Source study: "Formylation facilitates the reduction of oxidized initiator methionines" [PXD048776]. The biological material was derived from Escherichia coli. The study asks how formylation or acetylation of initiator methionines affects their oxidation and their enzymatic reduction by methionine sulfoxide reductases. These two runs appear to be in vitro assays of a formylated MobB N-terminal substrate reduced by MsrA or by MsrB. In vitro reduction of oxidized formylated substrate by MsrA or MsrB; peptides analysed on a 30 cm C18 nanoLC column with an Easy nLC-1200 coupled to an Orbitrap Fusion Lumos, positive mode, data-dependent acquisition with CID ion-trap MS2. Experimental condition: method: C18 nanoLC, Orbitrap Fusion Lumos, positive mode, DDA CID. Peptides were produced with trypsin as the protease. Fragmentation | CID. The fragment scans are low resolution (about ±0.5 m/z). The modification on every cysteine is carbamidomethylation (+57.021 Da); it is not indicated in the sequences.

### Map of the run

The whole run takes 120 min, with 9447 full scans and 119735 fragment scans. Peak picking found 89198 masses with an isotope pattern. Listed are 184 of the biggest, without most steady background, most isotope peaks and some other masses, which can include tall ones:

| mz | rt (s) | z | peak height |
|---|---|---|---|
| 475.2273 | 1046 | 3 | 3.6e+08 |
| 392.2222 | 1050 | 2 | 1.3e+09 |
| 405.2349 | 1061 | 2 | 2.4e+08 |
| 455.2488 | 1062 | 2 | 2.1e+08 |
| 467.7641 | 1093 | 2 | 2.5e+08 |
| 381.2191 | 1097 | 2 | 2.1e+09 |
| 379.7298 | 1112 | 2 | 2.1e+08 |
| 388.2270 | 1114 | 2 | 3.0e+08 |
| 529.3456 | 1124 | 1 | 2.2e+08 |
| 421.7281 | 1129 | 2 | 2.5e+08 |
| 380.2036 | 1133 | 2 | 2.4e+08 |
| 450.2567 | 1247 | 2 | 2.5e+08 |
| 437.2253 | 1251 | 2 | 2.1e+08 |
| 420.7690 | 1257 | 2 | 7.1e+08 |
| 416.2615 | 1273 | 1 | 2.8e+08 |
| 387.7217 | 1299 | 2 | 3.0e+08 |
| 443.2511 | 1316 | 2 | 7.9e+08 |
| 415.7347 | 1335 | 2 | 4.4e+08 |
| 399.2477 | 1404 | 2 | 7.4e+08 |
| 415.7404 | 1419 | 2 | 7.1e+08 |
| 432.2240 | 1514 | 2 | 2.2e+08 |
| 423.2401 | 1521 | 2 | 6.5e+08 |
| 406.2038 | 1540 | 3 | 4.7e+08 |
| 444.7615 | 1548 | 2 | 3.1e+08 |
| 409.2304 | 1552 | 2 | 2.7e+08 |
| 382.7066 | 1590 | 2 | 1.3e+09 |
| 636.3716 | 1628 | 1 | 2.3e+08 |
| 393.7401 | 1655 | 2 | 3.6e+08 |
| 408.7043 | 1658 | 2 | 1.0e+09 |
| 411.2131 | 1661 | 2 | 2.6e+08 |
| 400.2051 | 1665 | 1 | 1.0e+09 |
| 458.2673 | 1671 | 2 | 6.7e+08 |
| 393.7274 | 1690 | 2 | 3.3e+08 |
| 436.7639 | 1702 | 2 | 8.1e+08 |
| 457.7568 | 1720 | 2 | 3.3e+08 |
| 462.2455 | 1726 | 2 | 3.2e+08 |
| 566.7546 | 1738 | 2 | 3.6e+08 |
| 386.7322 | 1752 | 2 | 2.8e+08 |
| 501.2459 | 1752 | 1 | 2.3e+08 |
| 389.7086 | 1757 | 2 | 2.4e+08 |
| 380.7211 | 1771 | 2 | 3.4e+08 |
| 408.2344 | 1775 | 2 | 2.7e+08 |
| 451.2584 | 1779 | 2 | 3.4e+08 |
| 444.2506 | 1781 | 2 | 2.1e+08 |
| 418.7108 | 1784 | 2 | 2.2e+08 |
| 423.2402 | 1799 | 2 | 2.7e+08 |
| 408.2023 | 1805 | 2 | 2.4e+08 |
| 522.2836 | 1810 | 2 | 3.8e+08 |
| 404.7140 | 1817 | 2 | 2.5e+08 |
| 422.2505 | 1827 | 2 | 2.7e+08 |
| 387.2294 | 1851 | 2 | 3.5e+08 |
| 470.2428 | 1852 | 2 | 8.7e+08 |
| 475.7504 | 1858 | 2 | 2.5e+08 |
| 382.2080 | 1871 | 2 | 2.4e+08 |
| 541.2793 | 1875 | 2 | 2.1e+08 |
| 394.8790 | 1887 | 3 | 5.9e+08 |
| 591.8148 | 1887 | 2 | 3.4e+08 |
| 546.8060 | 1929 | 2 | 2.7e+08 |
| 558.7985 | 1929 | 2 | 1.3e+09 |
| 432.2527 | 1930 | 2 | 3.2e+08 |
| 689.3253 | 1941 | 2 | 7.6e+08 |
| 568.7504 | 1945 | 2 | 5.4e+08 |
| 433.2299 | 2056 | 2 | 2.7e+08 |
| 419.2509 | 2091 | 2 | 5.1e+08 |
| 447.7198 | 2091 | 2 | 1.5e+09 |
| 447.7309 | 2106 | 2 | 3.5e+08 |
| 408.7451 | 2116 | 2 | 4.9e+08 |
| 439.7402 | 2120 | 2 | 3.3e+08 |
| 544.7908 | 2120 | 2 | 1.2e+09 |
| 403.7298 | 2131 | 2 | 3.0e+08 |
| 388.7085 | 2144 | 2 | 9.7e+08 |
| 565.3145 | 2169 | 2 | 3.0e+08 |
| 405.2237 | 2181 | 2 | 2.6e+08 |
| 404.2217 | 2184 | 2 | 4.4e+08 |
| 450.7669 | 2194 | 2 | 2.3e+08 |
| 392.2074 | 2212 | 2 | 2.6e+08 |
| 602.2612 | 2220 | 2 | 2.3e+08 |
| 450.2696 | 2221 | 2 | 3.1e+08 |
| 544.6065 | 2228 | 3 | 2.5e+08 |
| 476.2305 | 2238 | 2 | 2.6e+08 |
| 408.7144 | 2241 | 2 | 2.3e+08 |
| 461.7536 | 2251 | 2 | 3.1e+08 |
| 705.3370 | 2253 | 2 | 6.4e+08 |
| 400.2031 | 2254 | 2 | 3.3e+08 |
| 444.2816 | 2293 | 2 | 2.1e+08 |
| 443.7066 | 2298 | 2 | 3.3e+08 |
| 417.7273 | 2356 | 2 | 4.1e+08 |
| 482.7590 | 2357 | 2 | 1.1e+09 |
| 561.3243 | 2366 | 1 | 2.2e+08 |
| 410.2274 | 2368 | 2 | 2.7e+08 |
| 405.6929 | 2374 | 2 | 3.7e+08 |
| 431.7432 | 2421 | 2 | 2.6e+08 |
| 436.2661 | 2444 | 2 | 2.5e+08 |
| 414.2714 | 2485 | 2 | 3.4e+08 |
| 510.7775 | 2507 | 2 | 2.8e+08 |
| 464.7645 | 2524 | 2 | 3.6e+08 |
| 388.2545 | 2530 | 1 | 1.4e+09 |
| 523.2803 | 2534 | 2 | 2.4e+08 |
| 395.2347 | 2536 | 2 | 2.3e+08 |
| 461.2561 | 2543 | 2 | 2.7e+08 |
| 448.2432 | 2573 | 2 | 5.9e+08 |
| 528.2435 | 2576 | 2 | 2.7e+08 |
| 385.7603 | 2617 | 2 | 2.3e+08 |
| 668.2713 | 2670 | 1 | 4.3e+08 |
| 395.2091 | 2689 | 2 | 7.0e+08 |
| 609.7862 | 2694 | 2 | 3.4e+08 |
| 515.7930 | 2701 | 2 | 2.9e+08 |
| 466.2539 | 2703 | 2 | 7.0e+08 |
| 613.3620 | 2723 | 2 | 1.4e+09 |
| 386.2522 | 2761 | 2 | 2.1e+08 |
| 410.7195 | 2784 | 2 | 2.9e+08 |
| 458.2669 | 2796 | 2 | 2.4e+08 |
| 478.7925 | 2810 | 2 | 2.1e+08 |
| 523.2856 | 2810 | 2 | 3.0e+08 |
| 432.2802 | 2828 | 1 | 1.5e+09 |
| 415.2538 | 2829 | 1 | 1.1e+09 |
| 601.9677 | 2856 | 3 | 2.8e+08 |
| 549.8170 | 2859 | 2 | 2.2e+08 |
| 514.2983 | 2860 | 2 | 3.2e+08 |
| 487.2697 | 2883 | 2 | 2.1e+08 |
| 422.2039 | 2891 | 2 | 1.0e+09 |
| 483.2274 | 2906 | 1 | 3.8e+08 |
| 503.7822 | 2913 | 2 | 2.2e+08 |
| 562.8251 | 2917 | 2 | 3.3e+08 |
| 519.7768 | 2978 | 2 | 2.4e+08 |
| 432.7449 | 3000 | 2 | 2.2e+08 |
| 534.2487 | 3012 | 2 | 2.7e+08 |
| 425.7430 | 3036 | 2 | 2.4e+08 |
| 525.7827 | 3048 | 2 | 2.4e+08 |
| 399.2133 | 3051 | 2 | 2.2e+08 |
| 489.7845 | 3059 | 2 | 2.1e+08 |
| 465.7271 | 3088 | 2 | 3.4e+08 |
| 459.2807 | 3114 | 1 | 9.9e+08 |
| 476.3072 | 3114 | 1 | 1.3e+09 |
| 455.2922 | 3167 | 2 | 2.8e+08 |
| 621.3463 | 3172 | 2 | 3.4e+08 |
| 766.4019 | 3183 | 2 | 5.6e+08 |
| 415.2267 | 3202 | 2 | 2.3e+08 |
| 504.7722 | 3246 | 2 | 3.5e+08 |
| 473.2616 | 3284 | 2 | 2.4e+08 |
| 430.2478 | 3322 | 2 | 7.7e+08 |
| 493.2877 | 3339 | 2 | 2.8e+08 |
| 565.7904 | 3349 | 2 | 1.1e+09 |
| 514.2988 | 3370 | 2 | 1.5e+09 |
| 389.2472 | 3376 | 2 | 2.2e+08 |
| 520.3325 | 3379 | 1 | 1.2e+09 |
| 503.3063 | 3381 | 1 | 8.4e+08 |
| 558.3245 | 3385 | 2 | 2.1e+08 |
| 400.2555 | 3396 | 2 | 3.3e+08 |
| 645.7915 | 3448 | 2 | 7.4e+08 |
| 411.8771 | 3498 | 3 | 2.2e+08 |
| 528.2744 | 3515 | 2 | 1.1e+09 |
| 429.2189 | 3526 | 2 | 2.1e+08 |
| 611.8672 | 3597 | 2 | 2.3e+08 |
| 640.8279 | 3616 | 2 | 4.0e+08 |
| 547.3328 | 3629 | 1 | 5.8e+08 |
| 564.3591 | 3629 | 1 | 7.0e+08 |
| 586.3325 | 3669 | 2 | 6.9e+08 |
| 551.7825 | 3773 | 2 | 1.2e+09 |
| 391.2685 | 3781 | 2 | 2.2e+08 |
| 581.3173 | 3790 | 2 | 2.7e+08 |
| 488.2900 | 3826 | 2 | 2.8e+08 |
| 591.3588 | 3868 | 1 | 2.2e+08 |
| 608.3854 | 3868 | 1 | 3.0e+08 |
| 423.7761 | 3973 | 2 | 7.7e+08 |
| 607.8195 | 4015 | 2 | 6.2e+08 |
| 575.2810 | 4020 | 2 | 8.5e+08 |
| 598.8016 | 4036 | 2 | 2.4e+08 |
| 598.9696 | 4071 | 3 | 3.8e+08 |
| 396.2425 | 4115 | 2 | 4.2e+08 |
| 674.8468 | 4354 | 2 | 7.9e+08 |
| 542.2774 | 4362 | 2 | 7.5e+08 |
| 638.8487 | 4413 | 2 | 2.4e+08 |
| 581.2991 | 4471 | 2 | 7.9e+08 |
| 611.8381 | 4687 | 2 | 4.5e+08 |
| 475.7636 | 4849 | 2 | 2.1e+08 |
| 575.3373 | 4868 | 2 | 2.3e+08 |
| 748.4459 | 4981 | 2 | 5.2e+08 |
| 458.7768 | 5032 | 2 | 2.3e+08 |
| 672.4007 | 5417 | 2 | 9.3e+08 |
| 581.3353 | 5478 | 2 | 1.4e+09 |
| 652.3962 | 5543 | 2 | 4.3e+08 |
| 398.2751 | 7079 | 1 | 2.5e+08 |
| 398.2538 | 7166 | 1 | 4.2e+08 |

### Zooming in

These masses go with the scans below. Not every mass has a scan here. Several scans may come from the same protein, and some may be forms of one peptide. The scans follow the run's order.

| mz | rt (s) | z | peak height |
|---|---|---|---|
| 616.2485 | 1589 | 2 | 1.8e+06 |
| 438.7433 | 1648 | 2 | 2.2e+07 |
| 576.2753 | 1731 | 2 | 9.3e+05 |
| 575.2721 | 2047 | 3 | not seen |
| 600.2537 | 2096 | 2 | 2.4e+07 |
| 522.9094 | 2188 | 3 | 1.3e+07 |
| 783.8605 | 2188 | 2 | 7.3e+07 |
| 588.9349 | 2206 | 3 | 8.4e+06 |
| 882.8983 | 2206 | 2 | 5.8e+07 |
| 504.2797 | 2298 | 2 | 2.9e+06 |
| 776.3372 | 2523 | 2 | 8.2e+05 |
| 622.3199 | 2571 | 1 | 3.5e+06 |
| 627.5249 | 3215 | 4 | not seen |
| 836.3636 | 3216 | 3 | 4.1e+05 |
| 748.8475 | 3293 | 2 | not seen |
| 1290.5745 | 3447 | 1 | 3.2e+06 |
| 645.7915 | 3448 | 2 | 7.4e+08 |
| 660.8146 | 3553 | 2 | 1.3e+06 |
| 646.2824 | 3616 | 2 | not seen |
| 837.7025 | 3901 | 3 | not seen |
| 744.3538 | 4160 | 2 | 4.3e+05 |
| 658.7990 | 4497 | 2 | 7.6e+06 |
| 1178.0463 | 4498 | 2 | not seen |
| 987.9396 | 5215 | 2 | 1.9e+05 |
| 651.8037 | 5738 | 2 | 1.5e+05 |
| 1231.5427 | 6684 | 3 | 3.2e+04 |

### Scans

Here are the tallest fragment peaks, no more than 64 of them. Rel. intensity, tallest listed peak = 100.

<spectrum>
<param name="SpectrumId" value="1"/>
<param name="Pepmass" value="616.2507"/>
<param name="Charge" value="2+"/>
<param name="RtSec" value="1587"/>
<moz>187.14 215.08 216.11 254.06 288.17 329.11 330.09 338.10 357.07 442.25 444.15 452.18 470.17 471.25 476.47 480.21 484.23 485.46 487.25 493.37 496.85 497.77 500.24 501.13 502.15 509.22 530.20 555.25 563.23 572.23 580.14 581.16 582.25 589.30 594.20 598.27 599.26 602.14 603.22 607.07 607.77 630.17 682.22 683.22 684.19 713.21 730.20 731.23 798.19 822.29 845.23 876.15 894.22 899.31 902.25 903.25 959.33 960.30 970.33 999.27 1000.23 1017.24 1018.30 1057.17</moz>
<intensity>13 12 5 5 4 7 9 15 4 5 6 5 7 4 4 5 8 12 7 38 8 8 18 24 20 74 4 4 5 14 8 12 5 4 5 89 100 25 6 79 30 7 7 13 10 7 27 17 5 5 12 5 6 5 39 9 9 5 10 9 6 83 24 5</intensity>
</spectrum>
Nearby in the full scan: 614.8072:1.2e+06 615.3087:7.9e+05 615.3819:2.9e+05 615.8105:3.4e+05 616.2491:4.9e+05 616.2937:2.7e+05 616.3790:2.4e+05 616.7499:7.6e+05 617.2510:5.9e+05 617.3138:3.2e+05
Identified fragments: {"y2": 338.10, "y3": 501.13, "y4": 602.14, "y5": 730.20, "y6": 845.23, "y7": 902.25, "y8": 1017.24, "y8^2": 509.22, "b2": 215.08, "b3": 330.09, "b6": 630.17, "b7": 731.23, "b8": 894.22, "b9": 1057.17, "y8-H2O": 999.27, "y8-H2O^2": 500.24, "b8-H2O": 876.15, "a2": 187.14, "prec-H2O^2": 607.07, "y4 13C": 603.22, "y7 13C": 903.25, "y8 13C": 1018.30}
Putative peptide: DVDGDQTYM(+31.99)R
ID confidence: probable, 90%

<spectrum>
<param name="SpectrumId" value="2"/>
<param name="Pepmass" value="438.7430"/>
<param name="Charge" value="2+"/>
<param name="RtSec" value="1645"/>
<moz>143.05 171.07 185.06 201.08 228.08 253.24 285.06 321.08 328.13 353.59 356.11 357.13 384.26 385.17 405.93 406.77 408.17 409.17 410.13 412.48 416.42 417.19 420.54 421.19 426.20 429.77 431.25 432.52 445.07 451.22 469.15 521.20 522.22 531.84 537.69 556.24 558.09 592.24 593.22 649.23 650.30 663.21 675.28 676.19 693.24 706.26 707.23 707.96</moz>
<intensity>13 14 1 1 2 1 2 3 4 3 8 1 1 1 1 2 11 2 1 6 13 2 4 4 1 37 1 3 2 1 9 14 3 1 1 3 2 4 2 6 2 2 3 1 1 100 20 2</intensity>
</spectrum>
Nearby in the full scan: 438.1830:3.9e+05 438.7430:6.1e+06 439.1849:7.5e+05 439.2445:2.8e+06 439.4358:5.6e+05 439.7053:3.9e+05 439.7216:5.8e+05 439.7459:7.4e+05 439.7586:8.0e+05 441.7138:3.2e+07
Identified fragments: {"y3": 321.08, "y4": 408.17, "y5": 521.20, "y6": 592.24, "y7": 649.23, "y8": 706.26, "y8^2": 353.59, "b2": 171.07, "b3": 228.08, "b5": 356.11, "b6": 469.15, "b7": 556.24, "a2": 143.05, "a5": 328.13, "prec-H2O^2": 429.77, "b5 13C": 357.13, "y4 13C": 409.17, "y5 13C": 522.22, "y6 13C": 593.22, "y7 13C": 650.30, "y8 13C": 707.23}
Putative peptide: GIGGAISSSK
ID confidence: secure, 99%

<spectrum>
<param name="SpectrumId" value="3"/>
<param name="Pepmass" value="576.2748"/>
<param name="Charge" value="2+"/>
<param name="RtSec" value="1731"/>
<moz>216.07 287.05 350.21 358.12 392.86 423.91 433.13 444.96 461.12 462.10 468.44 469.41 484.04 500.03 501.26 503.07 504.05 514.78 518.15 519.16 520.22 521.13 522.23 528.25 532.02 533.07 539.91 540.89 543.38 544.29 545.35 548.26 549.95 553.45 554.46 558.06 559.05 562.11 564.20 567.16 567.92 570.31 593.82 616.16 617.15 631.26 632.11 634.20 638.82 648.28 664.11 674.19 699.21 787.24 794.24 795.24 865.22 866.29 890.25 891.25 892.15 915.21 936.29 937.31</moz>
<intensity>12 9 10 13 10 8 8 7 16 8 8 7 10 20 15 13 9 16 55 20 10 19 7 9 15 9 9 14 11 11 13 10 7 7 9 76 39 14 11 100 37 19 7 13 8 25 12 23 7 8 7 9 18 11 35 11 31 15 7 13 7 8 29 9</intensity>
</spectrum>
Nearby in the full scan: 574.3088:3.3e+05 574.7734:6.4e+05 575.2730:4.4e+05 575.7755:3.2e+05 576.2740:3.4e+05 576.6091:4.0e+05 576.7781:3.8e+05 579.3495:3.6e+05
Identified fragments: {"y4": 461.12, "y5": 518.15, "y6": 631.26, "y7": 794.24, "y8": 865.22, "y8^2": 433.13, "y9": 936.29, "b2": 216.07, "b3": 287.05, "b4": 358.12, "b5": 521.13, "b6": 634.20, "b5-H2O": 503.07, "b6-H2O": 616.16, "b7-NH3": 674.19, "b8-H2O": 787.24, "prec-H2O^2": 567.16, "b5 13C": 522.23, "y6 13C": 632.11, "y7 13C": 795.24, "y8 13C": 866.29, "y9 13C": 937.31}
Putative peptide: NTAAYIGNGDR
ID confidence: secure, 99%

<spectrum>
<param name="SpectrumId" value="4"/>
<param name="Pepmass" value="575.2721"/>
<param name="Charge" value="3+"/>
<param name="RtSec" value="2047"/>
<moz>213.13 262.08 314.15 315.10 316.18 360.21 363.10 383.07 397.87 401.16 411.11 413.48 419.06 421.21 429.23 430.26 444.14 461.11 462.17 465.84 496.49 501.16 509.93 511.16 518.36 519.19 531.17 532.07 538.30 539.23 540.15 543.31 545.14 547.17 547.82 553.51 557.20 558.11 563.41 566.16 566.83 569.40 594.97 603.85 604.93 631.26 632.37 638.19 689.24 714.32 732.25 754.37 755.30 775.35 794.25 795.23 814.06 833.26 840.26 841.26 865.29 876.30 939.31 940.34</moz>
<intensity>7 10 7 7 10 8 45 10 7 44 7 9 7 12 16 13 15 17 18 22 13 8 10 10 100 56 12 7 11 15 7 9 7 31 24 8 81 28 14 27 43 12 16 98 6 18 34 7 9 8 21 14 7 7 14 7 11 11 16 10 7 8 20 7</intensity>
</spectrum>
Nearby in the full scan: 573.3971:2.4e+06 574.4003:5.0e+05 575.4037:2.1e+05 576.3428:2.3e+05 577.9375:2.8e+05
Relative to scan 3, the neutral mass is about 572.26 Da heavier. The peaks in common include scan 3's y4, y5, y6, y7 and y8.
Identified fragments: {"y4": 461.11, "y5": 518.36, "y6": 631.26, "y6^2": 316.18, "y7": 794.25, "y7^2": 397.87, "y8": 865.29, "b4": 444.14, "b9^2": 465.84, "b10^2": 547.17, "b11^2": 603.85, "b12^2": 632.37, "b13^2": 689.24, "y5-NH3": 501.16, "b8-H2O^2": 421.21, "b10-H2O^2": 538.30, "prec-H2O^3": 569.40, "y7 13C": 795.23}
Putative peptide: RTDAQN(+0.98)TAAYIGNGDR
ID confidence: favoured, 80%
Also possible: RTDAQ(+0.98)NTAAYIGNGDR, outside chance, 15%

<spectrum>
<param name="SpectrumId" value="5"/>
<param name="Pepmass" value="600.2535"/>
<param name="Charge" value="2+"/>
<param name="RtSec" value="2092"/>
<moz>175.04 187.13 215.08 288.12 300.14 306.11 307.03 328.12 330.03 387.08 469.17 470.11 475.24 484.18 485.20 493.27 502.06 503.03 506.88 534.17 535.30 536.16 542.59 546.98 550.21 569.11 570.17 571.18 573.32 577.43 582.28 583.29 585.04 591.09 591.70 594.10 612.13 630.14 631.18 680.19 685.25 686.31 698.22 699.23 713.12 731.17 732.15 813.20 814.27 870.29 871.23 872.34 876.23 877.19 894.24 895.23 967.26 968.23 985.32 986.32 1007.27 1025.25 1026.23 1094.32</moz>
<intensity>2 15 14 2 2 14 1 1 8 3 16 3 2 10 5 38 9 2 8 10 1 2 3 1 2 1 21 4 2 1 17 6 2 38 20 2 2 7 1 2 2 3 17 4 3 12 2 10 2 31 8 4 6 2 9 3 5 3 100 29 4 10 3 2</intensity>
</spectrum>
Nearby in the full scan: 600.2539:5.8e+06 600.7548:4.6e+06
Compared with scan 1, the neutral mass is about 31.99 Da lighter. Shared peaks include that scan's b2, b3, b6, b7 and b8. Moved by the same mass: scan 1's b9 to 1025.25, y2 to 306.11, y3 to 469.17, y4 to 570.17, y5 to 698.22.
Identified fragments: {"y1": 175.04, "y2": 306.11, "y3": 469.17, "y4": 570.17, "y5": 698.22, "y6": 813.20, "y7": 870.29, "y8": 985.32, "y8^2": 493.27, "y9^2": 542.59, "b2": 215.08, "b3": 330.03, "b4": 387.08, "b5": 502.06, "b6": 630.14, "b7": 731.17, "b8": 894.24, "b9": 1025.25, "y2-H2O": 288.12, "y8-H2O": 967.26, "b6-H2O": 612.13, "b7-H2O": 713.12, "b8-H2O": 876.23, "b9-H2O": 1007.27, "a2": 187.13, "y8-H2O^2 or b5-H2O": 484.18, "prec-H2O^2": 591.09, "y3 13C": 470.11, "b5 13C": 503.03, "y4 13C": 571.18, "b6 13C": 631.18, "y5 13C": 699.23, "b7 13C": 732.15, "y6 13C": 814.27, "y7 13C": 871.23, "b8 13C": 895.23, "y8 13C": 986.32, "b9 13C": 1026.23}
Putative peptide: DVDGDQTYMR
ID confidence: secure, 99%

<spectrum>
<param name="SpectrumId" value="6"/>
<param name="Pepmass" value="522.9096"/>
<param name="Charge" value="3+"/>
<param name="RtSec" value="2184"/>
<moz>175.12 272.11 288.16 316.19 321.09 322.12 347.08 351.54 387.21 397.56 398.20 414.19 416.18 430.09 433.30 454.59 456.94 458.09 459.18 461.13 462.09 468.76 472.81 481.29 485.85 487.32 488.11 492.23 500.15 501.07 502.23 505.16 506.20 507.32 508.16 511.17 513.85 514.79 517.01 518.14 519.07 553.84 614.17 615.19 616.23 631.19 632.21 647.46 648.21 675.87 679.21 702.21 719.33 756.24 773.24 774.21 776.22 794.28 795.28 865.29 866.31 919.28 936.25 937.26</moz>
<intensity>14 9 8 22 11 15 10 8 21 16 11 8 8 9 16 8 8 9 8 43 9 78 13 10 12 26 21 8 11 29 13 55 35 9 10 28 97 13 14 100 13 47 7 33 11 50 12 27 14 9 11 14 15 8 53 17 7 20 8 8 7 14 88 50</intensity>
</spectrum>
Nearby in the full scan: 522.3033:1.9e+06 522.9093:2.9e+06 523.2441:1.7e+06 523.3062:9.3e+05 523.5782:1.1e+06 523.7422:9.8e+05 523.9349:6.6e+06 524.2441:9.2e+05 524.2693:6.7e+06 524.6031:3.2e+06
Against scan 3, the neutral mass is about 415.17 Da heavier. Shared peaks include that scan's y4, y5, y7, y8 and y8^2. Moved by the same mass: that scan's b3 to 702.21 (b7 here), b4 to 773.24 (b8 here).
Identified fragments: {"y1": 175.12, "y3": 347.08, "y4": 461.13, "y5": 518.14, "y7": 794.28, "y7^2": 397.56, "y8": 865.29, "y8^2": 433.30, "y13^2": 675.87, "b3": 288.16, "b4": 416.18, "b7": 702.21, "b7^2": 351.54, "b8": 773.24, "b8^2": 387.21, "b11^2": 553.84, "y5-H2O": 500.15, "y5-NH3": 501.07, "y7-H2O": 776.22, "y6^2 or b6^2": 316.19, "y9^2 or b9^2": 468.76, "y6 or b6": 631.19, "b9 or y9": 936.25, "prec-H2O^3": 517.01, "y4 13C": 462.09, "y5-NH3 13C": 502.23, "b8 13C": 774.21, "y7 13C": 795.28}
Putative peptide: TDAQNTAAYIGNGDR
ID confidence: secure, 99%

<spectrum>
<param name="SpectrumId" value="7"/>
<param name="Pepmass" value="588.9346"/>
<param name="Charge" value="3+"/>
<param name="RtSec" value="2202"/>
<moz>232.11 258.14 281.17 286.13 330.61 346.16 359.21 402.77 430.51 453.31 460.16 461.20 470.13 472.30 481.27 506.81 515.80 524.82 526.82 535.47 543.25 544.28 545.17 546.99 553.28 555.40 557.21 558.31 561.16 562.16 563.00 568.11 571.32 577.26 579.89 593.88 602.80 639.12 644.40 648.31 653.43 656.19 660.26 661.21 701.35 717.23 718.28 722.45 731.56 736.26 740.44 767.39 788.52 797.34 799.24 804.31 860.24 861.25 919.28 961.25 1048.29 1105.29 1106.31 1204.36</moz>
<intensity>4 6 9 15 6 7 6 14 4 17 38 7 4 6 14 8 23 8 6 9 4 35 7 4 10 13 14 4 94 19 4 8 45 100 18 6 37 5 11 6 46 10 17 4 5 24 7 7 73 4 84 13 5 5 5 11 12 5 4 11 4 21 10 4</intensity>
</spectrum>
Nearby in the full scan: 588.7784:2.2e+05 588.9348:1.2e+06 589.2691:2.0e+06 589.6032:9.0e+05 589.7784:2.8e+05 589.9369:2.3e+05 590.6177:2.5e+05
Identified fragments: {"y2": 232.11, "y3": 346.16, "y4": 460.16, "y5": 561.16, "y5^2": 281.17, "y6": 660.26, "y6^2": 330.61, "y7": 717.23, "y7^2": 359.21, "y8": 804.31, "y8^2": 402.77, "y9^2": 453.31, "y10^2": 526.82, "y11^2": 555.40, "y13^2": 648.31, "y15^2": 740.44, "y16^2": 797.34, "b3": 286.13, "b5": 470.13, "b7": 656.19, "b9": 860.24, "b9^2": 430.51, "b10": 961.25, "b10^2": 481.27, "b11": 1048.29, "b11^2": 524.82, "b12": 1105.29, "b12^2": 553.28, "b13": 1204.36, "b13^2": 602.80, "b14^2": 653.43, "b16^2": 767.39, "y5-H2O": 543.25, "b11-H2O^2": 515.80, "b12-H2O^2": 544.28, "b14-H2O^2": 644.40, "b15-H2O^2": 701.35, "y4 13C": 461.20, "y5 13C": 562.16, "y6 13C": 661.21, "y7 13C": 718.28, "b9 13C": 861.25, "b12 13C": 1106.31}
Putative peptide: NGNPSGEGFTSGVTNNGR
ID confidence: secure, 99%

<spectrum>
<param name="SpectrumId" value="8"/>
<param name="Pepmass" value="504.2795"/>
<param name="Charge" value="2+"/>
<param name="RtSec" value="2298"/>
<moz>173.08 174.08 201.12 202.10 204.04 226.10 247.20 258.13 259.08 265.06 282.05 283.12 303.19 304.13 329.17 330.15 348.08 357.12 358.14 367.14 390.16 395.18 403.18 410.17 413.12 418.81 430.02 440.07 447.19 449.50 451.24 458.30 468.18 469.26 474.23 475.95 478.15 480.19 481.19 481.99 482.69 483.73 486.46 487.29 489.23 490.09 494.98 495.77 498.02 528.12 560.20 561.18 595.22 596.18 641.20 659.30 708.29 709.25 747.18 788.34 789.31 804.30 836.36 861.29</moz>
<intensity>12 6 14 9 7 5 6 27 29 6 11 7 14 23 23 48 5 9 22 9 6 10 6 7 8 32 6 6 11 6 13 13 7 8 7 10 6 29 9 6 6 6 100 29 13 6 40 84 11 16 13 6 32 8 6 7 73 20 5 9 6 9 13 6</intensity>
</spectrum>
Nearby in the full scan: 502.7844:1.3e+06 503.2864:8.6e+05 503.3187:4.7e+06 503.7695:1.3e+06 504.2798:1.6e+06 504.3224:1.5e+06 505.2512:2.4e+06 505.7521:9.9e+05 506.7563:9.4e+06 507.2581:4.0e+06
Identified fragments: {"y2": 204.04, "y3": 367.14, "y4": 480.19, "y5": 595.22, "y6": 708.29, "y7": 836.36, "y7^2": 418.81, "y8^2": 475.95, "b4": 413.12, "b5": 528.12, "b6": 641.20, "b7": 804.30, "b8": 861.29, "b3-H2O": 282.05, "b4-H2O": 395.18, "prec-H2O^2": 494.98, "y4 13C": 481.19, "y5 13C": 596.18, "y6 13C": 709.25}
Putative peptide: GNKLDLYGK
ID confidence: secure, 99%

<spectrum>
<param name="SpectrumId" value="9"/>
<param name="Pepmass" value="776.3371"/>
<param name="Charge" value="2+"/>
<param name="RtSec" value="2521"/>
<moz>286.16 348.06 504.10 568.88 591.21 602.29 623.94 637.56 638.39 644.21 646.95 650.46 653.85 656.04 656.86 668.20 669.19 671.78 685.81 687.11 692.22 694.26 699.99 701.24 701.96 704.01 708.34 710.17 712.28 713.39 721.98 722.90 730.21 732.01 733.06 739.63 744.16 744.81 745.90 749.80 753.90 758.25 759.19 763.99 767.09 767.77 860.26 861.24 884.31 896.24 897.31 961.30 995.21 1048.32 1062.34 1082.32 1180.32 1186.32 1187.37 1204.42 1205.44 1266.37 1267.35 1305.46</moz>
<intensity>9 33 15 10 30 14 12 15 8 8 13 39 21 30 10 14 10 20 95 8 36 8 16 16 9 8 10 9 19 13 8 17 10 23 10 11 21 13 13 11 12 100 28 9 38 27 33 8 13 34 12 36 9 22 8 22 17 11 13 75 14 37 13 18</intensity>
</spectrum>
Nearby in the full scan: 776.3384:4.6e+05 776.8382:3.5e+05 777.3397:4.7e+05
Relative to scan 7, this peptide measures about 213.12 Da lighter. The peaks in common include scan 7's b3, b7, b9, b10, b11 and b13. Moved by the same mass: scan 7's y5 to 348.06 (y3 here), y7 to 504.10 (y5 here), y8 to 591.21 (y6 here).
Identified fragments: {"y3": 348.06, "y5": 504.10, "y6": 591.21, "y7": 692.22, "y9": 896.24, "y11": 1082.32, "y13": 1266.37, "b3": 286.16, "b7": 656.04, "b9": 860.26, "b10": 961.30, "b11": 1048.32, "b13": 1204.42, "b14": 1305.46, "b13-H2O": 1186.32, "b13-NH3": 1187.37, "prec-H2O^2": 767.09, "b7 13C": 656.86, "b9 13C": 861.24, "y9 13C": 897.31, "b13 13C": 1205.44, "y13 13C": 1267.35}
Putative peptide: NGNPSGEGFTSGVTNN
ID confidence: secure, 99%

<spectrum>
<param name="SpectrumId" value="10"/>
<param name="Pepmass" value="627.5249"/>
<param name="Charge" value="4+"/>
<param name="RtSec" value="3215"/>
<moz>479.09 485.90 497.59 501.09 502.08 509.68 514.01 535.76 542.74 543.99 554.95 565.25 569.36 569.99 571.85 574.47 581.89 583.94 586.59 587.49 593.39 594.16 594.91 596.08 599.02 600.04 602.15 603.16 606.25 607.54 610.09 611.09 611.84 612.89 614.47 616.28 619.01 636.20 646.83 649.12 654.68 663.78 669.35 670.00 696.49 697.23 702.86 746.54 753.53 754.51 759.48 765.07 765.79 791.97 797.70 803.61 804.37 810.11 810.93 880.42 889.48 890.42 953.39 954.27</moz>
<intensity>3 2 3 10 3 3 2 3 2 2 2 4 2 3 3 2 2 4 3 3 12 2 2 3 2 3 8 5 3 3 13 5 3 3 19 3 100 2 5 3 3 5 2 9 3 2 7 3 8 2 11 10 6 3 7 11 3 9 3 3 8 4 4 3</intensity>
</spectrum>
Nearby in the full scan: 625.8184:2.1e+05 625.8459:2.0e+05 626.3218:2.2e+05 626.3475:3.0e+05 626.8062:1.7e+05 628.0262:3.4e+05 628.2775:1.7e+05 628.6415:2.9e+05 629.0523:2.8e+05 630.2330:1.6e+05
Identified fragments: {"y3": 501.09, "y19^3": 765.07, "b16^3": 593.39, "b18^3": 670.00, "b14^2 or y20^3": 803.61, "y3 13C": 502.08}
Putative peptide: VDGLHYFSDNKDVDGDQTYM(+31.99)R
ID confidence: probable, 85%

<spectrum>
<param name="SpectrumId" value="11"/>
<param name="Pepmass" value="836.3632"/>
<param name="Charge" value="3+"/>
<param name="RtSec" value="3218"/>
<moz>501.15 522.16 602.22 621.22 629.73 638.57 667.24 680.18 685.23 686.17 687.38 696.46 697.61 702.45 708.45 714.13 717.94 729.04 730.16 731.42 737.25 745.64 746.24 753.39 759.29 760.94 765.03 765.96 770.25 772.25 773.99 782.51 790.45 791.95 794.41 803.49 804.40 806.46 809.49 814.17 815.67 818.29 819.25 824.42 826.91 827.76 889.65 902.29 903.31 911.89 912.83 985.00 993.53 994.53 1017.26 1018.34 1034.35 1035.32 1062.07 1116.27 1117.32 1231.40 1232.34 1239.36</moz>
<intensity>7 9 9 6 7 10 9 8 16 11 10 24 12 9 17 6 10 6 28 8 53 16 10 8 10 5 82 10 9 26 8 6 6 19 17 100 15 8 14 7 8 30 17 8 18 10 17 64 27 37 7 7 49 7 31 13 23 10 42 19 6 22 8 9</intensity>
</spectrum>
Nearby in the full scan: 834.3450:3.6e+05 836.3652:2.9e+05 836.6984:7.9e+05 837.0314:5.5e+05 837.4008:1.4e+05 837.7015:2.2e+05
Relative to scan 1, the neutral mass is about 1275.58 Da heavier. The peaks in common include scan 1's y3, y4, y5, y7 and y8.
Identified fragments: {"y3": 501.15, "y4": 602.22, "y5": 730.16, "y7": 902.29, "y8": 1017.26, "y9": 1116.27, "y10": 1231.40, "y11^2": 680.18, "y12^2": 737.25, "y15^2": 911.89, "y16^2": 993.53, "y17^2": 1062.07, "y19^3": 765.03, "b5": 522.16, "b6": 685.23, "b9": 1034.35, "b11^2": 638.57, "b12^2": 696.46, "b6-H2O": 667.24, "b11-H2O^2": 629.73, "b13^2 or y18^3": 746.24, "b14^2 or y20^3": 803.49, "y7 13C": 903.31, "y8 13C": 1018.34, "b9 13C": 1035.32, "y9 13C": 1117.32, "y10 13C": 1232.34}
Putative peptide: VDGLHYFSDNKDVDGDQTYM(+31.99)R
ID confidence: probable, 85%

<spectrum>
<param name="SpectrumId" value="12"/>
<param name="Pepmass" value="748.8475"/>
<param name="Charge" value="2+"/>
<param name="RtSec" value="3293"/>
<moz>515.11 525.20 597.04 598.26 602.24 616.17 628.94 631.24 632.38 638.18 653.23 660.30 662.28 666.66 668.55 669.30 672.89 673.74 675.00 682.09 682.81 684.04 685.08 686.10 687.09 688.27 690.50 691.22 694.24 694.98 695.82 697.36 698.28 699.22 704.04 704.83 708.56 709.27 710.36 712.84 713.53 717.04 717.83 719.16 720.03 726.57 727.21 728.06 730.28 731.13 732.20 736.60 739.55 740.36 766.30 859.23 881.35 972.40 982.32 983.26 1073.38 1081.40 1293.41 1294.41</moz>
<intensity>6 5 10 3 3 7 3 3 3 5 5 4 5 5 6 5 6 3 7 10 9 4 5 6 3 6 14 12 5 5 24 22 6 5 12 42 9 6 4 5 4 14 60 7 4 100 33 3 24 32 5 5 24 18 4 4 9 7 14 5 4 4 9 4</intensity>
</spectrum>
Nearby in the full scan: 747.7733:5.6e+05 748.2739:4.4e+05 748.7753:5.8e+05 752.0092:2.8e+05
Identified fragments: {"y5": 525.20, "y6": 638.18, "y7": 766.30, "y8": 881.35, "y9": 982.32, "y10": 1081.40, "b5": 515.11, "b6": 616.17, "b7": 731.13, "b8": 859.23, "b9": 972.40, "b10": 1073.38, "b12": 1293.41, "prec-H2O^2": 739.55, "b7 13C": 732.20, "y9 13C": 983.26, "b12 13C": 1294.41}
Putative peptide: GETQVTDQLTGYGQ
ID confidence: secure, 99%

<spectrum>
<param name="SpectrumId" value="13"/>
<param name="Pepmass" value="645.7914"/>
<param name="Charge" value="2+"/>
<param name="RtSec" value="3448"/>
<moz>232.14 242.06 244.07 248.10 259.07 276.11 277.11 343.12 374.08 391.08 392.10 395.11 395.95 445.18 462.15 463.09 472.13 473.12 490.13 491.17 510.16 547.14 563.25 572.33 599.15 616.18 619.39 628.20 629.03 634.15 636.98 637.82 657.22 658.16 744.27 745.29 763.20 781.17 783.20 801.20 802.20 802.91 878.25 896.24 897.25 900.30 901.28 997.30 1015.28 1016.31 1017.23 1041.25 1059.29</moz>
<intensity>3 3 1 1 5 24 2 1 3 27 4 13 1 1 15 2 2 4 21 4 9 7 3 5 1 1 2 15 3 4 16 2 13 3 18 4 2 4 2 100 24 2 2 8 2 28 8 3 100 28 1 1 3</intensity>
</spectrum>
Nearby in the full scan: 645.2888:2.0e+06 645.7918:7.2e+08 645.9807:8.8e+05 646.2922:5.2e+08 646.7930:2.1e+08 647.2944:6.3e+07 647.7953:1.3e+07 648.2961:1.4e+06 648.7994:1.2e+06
Identified fragments: {"y2": 232.14, "y3": 395.11, "y4": 510.16, "y5": 657.22, "y6": 744.27, "y7": 801.20, "y8": 900.30, "y9": 1015.28, "y10^2": 572.33, "b2": 276.11, "b3": 391.08, "b4": 490.13, "b5": 547.14, "b6": 634.15, "b7": 781.17, "b8": 896.24, "b9": 1059.29, "y9-H2O": 997.30, "y10-H2O^2": 563.25, "b2-NH3": 259.07, "b3-NH3": 374.08, "b4-H2O": 472.13, "b4-NH3": 473.12, "b6-H2O": 616.18, "b7-H2O": 763.20, "b8-H2O": 878.25, "a4": 462.15, "prec-H2O^2": 636.98, "b3 13C": 392.10, "y3 13C": 395.95, "b4 13C": 491.17, "y5 13C": 658.16, "y6 13C": 745.29, "y7 13C": 802.20, "b8 13C": 897.25, "y8 13C": 901.28, "y9 13C": 1016.31}
Putative peptide: FQDVGSFDYGR
ID confidence: secure, 99%

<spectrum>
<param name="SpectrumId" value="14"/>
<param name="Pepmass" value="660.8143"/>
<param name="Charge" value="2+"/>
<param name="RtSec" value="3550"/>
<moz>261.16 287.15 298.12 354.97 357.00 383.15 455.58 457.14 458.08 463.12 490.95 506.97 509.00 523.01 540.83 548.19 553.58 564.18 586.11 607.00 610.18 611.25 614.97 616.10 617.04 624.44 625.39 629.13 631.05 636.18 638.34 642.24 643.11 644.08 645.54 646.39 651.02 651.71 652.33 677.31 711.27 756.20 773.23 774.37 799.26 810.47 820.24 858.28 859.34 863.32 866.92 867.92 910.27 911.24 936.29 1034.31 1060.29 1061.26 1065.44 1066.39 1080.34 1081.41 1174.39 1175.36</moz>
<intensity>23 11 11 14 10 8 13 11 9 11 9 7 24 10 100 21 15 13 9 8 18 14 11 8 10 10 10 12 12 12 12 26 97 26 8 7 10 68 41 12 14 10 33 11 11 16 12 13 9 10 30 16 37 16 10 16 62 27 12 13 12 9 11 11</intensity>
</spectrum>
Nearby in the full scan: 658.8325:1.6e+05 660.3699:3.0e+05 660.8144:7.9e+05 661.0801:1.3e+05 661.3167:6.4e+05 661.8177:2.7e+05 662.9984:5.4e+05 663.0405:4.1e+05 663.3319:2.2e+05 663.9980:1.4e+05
Identified fragments: {"y2": 261.16, "y4": 463.12, "y5": 610.18, "y6": 773.23, "y7": 910.27, "y7^2": 455.58, "y9": 1080.34, "y9^2": 540.83, "b3": 298.12, "b5": 548.19, "b6": 711.27, "b7": 858.28, "b9": 1060.29, "b10": 1174.39, "y6-NH3": 756.20, "a4": 383.15, "prec-H2O^2": 651.71, "y6 13C": 774.37, "b7 13C": 859.34, "y7 13C": 911.24, "b9 13C": 1061.26, "y9 13C": 1081.41}
Putative peptide: (+26.02)-VDGLHYFSDNK
ID confidence: uncertain, 60%

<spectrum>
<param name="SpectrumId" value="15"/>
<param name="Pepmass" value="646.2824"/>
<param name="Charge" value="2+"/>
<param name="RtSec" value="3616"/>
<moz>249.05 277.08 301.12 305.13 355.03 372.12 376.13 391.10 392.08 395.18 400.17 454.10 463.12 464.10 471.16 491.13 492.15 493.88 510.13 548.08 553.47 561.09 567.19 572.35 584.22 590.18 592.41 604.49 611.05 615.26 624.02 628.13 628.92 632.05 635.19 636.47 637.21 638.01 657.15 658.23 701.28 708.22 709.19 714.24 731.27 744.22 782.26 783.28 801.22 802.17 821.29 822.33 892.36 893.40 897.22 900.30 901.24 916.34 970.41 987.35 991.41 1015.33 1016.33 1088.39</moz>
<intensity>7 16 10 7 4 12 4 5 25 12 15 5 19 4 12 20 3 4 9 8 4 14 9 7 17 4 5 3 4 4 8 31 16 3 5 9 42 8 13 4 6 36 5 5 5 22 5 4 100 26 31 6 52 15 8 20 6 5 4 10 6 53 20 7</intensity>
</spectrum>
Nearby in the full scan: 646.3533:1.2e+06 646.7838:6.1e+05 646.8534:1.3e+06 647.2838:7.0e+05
Compared with scan 13, this peptide measures about 0.98 Da heavier. Recurring here: that scan's y3, y4, y5, y6, y7, y8 and y9.
Identified fragments: {"y3": 395.18, "y4": 510.13, "y5": 657.15, "y6": 744.22, "y7": 801.22, "y8": 900.30, "y9": 1015.33, "b2": 277.08, "b3": 392.08, "b4": 491.13, "b5": 548.08, "b6": 635.19, "b7": 782.26, "b8": 897.22, "a2": 249.05, "a4": 463.12, "prec-H2O^2": 637.21, "y5 13C": 658.23, "y7 13C": 802.17, "y8 13C": 901.24, "y9 13C": 1016.33}
Putative peptide: FQ(+0.98)DVGSFDYGR
ID confidence: probable, 95%

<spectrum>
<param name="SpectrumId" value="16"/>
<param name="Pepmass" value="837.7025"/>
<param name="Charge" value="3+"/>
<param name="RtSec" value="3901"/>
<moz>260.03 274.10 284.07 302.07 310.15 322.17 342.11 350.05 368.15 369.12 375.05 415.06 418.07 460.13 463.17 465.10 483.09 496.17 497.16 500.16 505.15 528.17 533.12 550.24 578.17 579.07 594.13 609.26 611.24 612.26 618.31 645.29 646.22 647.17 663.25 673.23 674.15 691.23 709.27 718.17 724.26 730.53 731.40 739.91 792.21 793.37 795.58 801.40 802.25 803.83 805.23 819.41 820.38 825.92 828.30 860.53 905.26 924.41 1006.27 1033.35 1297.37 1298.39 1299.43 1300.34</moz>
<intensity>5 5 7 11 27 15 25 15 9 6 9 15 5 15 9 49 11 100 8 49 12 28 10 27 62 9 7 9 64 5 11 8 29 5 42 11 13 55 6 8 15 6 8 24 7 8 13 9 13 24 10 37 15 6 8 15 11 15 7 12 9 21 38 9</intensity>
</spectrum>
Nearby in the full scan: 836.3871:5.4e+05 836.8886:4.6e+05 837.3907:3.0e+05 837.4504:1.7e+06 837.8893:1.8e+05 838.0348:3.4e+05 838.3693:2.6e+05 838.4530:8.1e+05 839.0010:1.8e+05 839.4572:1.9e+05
Identified fragments: {"y5": 663.25, "y10^2": 611.24, "y13^2": 739.91, "y15^2": 860.53, "y16^2": 924.41, "y17^2": 1006.27, "b6": 792.21, "b7": 905.26, "b8": 1033.35, "y14^2 or b14^2": 803.83}
Putative peptide: GQWEYQIQGNSAENENNSWTR
ID confidence: probable, 85%

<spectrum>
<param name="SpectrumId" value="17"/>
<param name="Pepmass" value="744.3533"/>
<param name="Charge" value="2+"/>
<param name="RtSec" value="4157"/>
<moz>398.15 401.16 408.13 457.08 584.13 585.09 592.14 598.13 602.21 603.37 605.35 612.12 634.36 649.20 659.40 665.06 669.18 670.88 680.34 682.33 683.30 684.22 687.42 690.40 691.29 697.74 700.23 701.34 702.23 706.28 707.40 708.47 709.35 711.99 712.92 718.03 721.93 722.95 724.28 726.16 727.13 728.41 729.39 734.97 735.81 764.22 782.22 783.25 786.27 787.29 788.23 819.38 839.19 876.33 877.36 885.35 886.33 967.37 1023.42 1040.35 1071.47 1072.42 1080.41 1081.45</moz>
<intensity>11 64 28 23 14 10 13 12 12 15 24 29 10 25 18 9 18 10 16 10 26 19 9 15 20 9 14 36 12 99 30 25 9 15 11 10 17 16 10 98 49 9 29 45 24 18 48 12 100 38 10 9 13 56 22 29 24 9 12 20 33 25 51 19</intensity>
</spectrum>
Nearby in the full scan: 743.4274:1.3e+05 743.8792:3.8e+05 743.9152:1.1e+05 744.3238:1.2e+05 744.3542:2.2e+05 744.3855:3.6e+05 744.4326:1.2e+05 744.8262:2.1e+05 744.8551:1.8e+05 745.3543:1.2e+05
Against scan 2, this peptide measures about 611.22 Da heavier. Shared peaks include scan 2's y6, y7 and y8. Shifted by that mass: that scan's b2 to 782.22 (b7 here), b3 to 839.19 (b8 here), b5 to 967.37 (b10 here).
Identified fragments: {"y6": 592.14, "y7": 649.20, "y8": 706.28, "y9": 819.38, "y10": 876.33, "y11": 1023.42, "y13^2": 605.35, "b5": 612.12, "b6": 669.18, "b7": 782.22, "b8": 839.19, "b10": 967.37, "b7-H2O": 764.22, "a5": 584.13, "y4 or b3": 408.13, "y12 or b11": 1080.41, "prec-H2O^2": 734.97, "y8 13C": 707.40, "b7 13C": 783.25, "y10 13C": 877.36}
Putative peptide: DYEGFGIGGAISSSK
ID confidence: secure, 99%

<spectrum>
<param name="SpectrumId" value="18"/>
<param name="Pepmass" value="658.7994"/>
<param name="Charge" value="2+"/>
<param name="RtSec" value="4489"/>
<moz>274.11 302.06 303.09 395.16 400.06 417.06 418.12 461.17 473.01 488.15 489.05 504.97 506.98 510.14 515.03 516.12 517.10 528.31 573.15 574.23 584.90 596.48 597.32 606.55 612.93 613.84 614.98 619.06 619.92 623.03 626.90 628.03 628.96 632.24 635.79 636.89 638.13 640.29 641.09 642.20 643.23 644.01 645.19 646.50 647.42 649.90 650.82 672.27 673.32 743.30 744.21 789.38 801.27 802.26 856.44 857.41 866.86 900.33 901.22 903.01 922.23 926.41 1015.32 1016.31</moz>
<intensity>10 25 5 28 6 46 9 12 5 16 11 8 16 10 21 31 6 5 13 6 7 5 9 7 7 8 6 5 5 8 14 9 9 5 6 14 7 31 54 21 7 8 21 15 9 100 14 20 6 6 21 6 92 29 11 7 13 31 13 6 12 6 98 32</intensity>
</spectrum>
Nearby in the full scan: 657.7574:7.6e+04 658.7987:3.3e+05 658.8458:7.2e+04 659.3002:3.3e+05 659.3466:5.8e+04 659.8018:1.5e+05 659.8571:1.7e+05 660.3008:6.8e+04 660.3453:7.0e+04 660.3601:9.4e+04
Compared with scan 13, the neutral mass is about 26.02 Da heavier. The peaks in common include scan 13's y3, y4, y6, y7, y8 and y9. Moved by the same mass: that scan's b2 to 302.06, b3 to 417.06, b4 to 516.12, b5 to 573.15, b8 to 922.23.
Identified fragments: {"y3": 395.16, "y4": 510.14, "y6": 744.21, "y7": 801.27, "y8": 900.33, "y9": 1015.32, "b2": 302.06, "b3": 417.06, "b4": 516.12, "b5": 573.15, "b8": 922.23, "b3-NH3": 400.06, "b7-H2O": 789.38, "a2": 274.11, "a4": 488.15, "a6": 632.24, "prec-H2O^2": 649.90, "b3 13C": 418.12, "b4 13C": 517.10, "b5 13C": 574.23, "y7 13C": 802.26, "y8 13C": 901.22, "y9 13C": 1016.31}
Putative peptide: (+26.02)-FQDVGSFDYGR
ID confidence: probable, 85%

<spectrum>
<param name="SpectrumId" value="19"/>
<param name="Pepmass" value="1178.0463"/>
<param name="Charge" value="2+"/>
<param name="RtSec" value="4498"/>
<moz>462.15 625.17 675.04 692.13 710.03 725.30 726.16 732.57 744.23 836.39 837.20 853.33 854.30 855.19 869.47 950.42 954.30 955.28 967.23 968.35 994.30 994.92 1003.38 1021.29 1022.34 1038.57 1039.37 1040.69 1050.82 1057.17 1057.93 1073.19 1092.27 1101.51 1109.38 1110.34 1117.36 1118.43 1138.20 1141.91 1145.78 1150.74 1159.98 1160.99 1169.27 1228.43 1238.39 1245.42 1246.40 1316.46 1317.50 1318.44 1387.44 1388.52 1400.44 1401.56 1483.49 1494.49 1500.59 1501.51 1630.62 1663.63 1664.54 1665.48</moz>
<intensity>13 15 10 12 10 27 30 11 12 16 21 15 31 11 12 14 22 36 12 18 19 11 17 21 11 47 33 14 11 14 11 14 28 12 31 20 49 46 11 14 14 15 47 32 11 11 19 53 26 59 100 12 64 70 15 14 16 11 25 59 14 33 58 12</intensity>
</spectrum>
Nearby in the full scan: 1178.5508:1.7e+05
Identified fragments: {"y6": 725.30, "y7": 853.33, "y8": 954.30, "y9": 1117.36, "y10": 1245.42, "y11": 1316.46, "y12": 1387.44, "y13": 1500.59, "y14": 1663.63, "y17^2": 1003.38, "b6": 692.13, "b7": 855.19, "b8": 968.35, "b11": 1238.39, "b14": 1630.62, "y10-NH3": 1228.43, "b6-NH3": 675.04, "b7-H2O": 837.20, "b9-H2O": 1021.29, "b10-H2O": 1092.27, "y10 13C": 1246.40}
Putative peptide: YDAN(+0.98)NIYLAAQYTQTYNATR
ID confidence: uncertain, 45%
Also possible: YDANN(+0.98)IYLAAQYTQTYNATR, uncertain, 40%

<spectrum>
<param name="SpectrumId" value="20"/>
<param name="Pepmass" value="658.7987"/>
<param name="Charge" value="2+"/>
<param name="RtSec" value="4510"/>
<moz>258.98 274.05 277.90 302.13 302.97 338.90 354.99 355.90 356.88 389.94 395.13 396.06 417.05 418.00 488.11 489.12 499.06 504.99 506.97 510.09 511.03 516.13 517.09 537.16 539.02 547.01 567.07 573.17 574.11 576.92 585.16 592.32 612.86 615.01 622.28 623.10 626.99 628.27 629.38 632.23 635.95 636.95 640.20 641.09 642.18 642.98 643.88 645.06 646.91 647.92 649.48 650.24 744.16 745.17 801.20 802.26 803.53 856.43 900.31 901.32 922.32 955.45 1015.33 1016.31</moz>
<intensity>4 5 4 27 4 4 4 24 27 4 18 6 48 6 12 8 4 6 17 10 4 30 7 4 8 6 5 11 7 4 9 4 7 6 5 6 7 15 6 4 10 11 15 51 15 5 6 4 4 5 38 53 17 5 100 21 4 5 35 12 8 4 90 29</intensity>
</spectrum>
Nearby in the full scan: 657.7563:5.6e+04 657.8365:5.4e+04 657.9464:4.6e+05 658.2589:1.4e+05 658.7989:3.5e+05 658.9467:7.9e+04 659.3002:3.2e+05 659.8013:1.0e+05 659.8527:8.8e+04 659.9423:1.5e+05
Same precursor as scan 18 and at about the same time. The peaks in common include scan 18's b5, b8, y3, y4, y6, y7, y8 and y9.
Identified fragments: {"y3": 395.13, "y4": 510.09, "y6": 744.16, "y7": 801.20, "y8": 900.31, "y9": 1015.33, "b2": 302.13, "b3": 417.05, "b4": 516.13, "b5": 573.17, "b8": 922.32, "y5-NH3": 640.20, "b4-NH3": 499.06, "a2": 274.05, "a4": 488.11, "a6": 632.23, "prec-H2O^2": 649.48, "y3 13C": 396.06, "b3 13C": 418.00, "y4 13C": 511.03, "b4 13C": 517.09, "y6 13C": 745.17, "y7 13C": 802.26, "y8 13C": 901.32, "y9 13C": 1016.31}
Putative peptide: (+26.02)-FQDVGSFDYGR
ID confidence: probable, 85%

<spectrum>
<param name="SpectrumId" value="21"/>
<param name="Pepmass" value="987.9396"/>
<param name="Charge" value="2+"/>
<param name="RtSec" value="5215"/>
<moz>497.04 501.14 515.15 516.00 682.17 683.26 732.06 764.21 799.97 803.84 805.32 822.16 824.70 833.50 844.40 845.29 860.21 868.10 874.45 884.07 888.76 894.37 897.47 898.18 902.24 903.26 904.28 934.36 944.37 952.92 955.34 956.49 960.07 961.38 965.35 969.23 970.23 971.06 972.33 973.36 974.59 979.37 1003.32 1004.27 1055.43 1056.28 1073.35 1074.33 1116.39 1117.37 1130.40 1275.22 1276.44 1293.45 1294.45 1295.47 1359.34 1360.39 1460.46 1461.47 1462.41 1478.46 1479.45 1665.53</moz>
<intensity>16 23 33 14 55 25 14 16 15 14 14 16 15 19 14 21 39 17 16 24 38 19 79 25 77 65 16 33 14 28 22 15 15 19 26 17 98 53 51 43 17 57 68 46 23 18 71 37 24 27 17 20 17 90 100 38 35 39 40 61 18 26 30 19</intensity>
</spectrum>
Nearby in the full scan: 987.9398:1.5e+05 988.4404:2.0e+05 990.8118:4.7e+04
Compared with scan 12, this peptide measures about 478.18 Da heavier. Recurring here: scan 12's b5, b9, b10 and b12. Moved by the same mass: scan 12's y5 to 1003.32 (y8 here), y6 to 1116.39 (y9 here), y8 to 1359.34 (y11 here), y9 to 1460.46 (y12 here).
Identified fragments: {"y3": 497.04, "y5": 682.17, "y6": 845.29, "y7": 902.24, "y8": 1003.32, "y9": 1116.39, "y11": 1359.34, "y12": 1460.46, "b5": 515.15, "b9": 972.33, "b10": 1073.35, "b11": 1130.40, "b12": 1293.45, "b14": 1478.46, "b9-NH3": 955.34, "b10-H2O": 1055.43, "a9": 944.37, "b5 13C": 516.00, "y5 13C": 683.26, "b9-NH3 13C": 956.49, "y8 13C": 1004.27, "b10-H2O 13C": 1056.28, "b10 13C": 1074.33, "b14 13C": 1479.45}
Putative peptide: GETQVTDQLTGYGQWEY
ID confidence: secure, 99%

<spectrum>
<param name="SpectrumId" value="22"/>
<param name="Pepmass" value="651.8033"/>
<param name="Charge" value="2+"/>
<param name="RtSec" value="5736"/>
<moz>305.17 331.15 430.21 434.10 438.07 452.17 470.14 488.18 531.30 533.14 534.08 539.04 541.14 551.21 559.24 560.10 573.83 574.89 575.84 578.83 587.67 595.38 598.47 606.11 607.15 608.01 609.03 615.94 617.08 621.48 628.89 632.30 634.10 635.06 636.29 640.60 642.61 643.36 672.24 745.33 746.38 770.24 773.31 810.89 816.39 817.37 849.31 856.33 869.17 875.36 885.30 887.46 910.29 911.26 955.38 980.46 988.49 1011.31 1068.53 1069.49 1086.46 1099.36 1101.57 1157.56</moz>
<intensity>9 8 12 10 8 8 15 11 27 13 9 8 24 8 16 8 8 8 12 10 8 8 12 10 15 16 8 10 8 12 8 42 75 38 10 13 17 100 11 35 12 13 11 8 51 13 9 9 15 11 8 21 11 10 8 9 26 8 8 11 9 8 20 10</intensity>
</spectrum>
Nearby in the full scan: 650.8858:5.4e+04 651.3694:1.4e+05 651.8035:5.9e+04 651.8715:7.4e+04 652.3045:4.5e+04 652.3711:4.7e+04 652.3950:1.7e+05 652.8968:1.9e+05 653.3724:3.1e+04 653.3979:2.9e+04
Identified fragments: {"y5": 607.15, "y6": 770.24, "y7": 869.17, "b4": 434.10, "b5": 533.14, "b8": 910.29, "b9": 1011.31, "prec-H2O^2": 642.61}
Putative peptide: NYGVVYDVTSW
ID confidence: uncertain, 55%

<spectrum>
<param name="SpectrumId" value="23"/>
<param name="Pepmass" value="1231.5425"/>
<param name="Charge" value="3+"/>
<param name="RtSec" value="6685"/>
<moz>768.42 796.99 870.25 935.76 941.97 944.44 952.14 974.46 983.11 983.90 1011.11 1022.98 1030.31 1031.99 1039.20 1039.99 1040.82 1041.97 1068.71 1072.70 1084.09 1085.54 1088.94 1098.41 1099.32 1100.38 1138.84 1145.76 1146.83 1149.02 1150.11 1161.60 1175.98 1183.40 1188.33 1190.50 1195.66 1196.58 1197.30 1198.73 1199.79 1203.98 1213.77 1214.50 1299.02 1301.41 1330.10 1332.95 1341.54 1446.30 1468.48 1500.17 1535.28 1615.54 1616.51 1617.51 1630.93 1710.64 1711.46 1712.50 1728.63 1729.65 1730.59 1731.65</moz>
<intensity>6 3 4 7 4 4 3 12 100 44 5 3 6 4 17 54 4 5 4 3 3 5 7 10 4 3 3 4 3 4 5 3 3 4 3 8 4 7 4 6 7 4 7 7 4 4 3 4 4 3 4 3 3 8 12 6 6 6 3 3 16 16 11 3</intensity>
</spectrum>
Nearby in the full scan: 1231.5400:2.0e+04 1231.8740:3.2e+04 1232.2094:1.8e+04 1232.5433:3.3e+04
Identified fragments: {"y17^2": 983.11, "y18^2": 1039.20, "y19^2": 1088.94, "y23^2": 1341.54, "b14": 1615.54, "b15": 1728.63, "y17-NH3^2": 974.46, "b15-H2O": 1710.64, "b10 or y9": 1098.41, "b15-H2O 13C": 1711.46, "b15 13C": 1729.65}
Putative peptide: NYGVVYDVTSW(+15.99)TDVLPEFGGDTYGSDNFM(+15.99)QQR
ID confidence: outside chance, 35%

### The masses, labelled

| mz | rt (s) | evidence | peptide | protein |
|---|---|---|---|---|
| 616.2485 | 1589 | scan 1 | DVDGDQTYM(+31.99)R | ompC |
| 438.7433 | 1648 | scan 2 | GIGGAISSSK | ompC |
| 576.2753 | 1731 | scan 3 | NTAAYIGNGDR | ompC |
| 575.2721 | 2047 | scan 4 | RTDAQN(+0.98)TAAYIGNGDR (site uncertain) | ompC |
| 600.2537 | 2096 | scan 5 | DVDGDQTYMR | ompC |
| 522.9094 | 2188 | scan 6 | TDAQNTAAYIGNGDR | ompC |
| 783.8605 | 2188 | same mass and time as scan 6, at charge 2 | TDAQNTAAYIGNGDR | ompC |
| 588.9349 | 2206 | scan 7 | NGNPSGEGFTSGVTNNGR | ompC |
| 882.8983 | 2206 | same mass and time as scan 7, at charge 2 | NGNPSGEGFTSGVTNNGR | ompC |
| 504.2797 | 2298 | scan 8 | GNKLDLYGK | ompC (or a close relative) |
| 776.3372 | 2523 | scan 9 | NGNPSGEGFTSGVTNN | ompC |
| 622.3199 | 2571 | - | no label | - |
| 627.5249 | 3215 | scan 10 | VDGLHYFSDNKDVDGDQTYM(+31.99)R | ompC |
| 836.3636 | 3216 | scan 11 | VDGLHYFSDNKDVDGDQTYM(+31.99)R | ompC |
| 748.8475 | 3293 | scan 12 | GETQVTDQLTGYGQ | ompC |
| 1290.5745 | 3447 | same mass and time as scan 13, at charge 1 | FQDVGSFDYGR | ompC |
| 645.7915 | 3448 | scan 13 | FQDVGSFDYGR | ompC |
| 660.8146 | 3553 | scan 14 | (+26.02)-VDGLHYFSDNK (uncertain) | ompC, if the peptide is right |
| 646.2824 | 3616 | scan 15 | FQ(+0.98)DVGSFDYGR | ompC |
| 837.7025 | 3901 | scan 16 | GQWEYQIQGNSAENENNSWTR | ompC |
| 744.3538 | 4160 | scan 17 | DYEGFGIGGAISSSK | ompC |
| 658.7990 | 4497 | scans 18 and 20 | (+26.02)-FQDVGSFDYGR | ompC |
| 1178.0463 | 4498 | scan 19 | YDAN(+0.98)NIYLAAQYTQTYNATR (site uncertain) | ompC |
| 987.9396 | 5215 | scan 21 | GETQVTDQLTGYGQWEY | ompC |
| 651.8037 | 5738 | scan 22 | NYGVVYDVTSW (uncertain) | ompC, if the peptide is right |
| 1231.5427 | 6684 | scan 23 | NYGVVYDVTSW(+15.99)TDVLPEFGGDTYGSDNFM(+15.99)QQR (only a guess) | ompC, if the peptide is right |

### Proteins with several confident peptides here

- Scans 1, 2, 3, 4, 5, 6, 7, 8, 9, 10, 11, 12, 13, 15, 16, 17, 18, 19, 20 and 21: 15 peptides of Outer membrane porin C (ompC, P06996). These scans cover residues 29-58, 63-95, 103-113, 174-191, 208-238 and 248-267 of its 367 residues. 1 of the peptides could also come from a close relative. Scans 14, 22 and 23 may belong here too.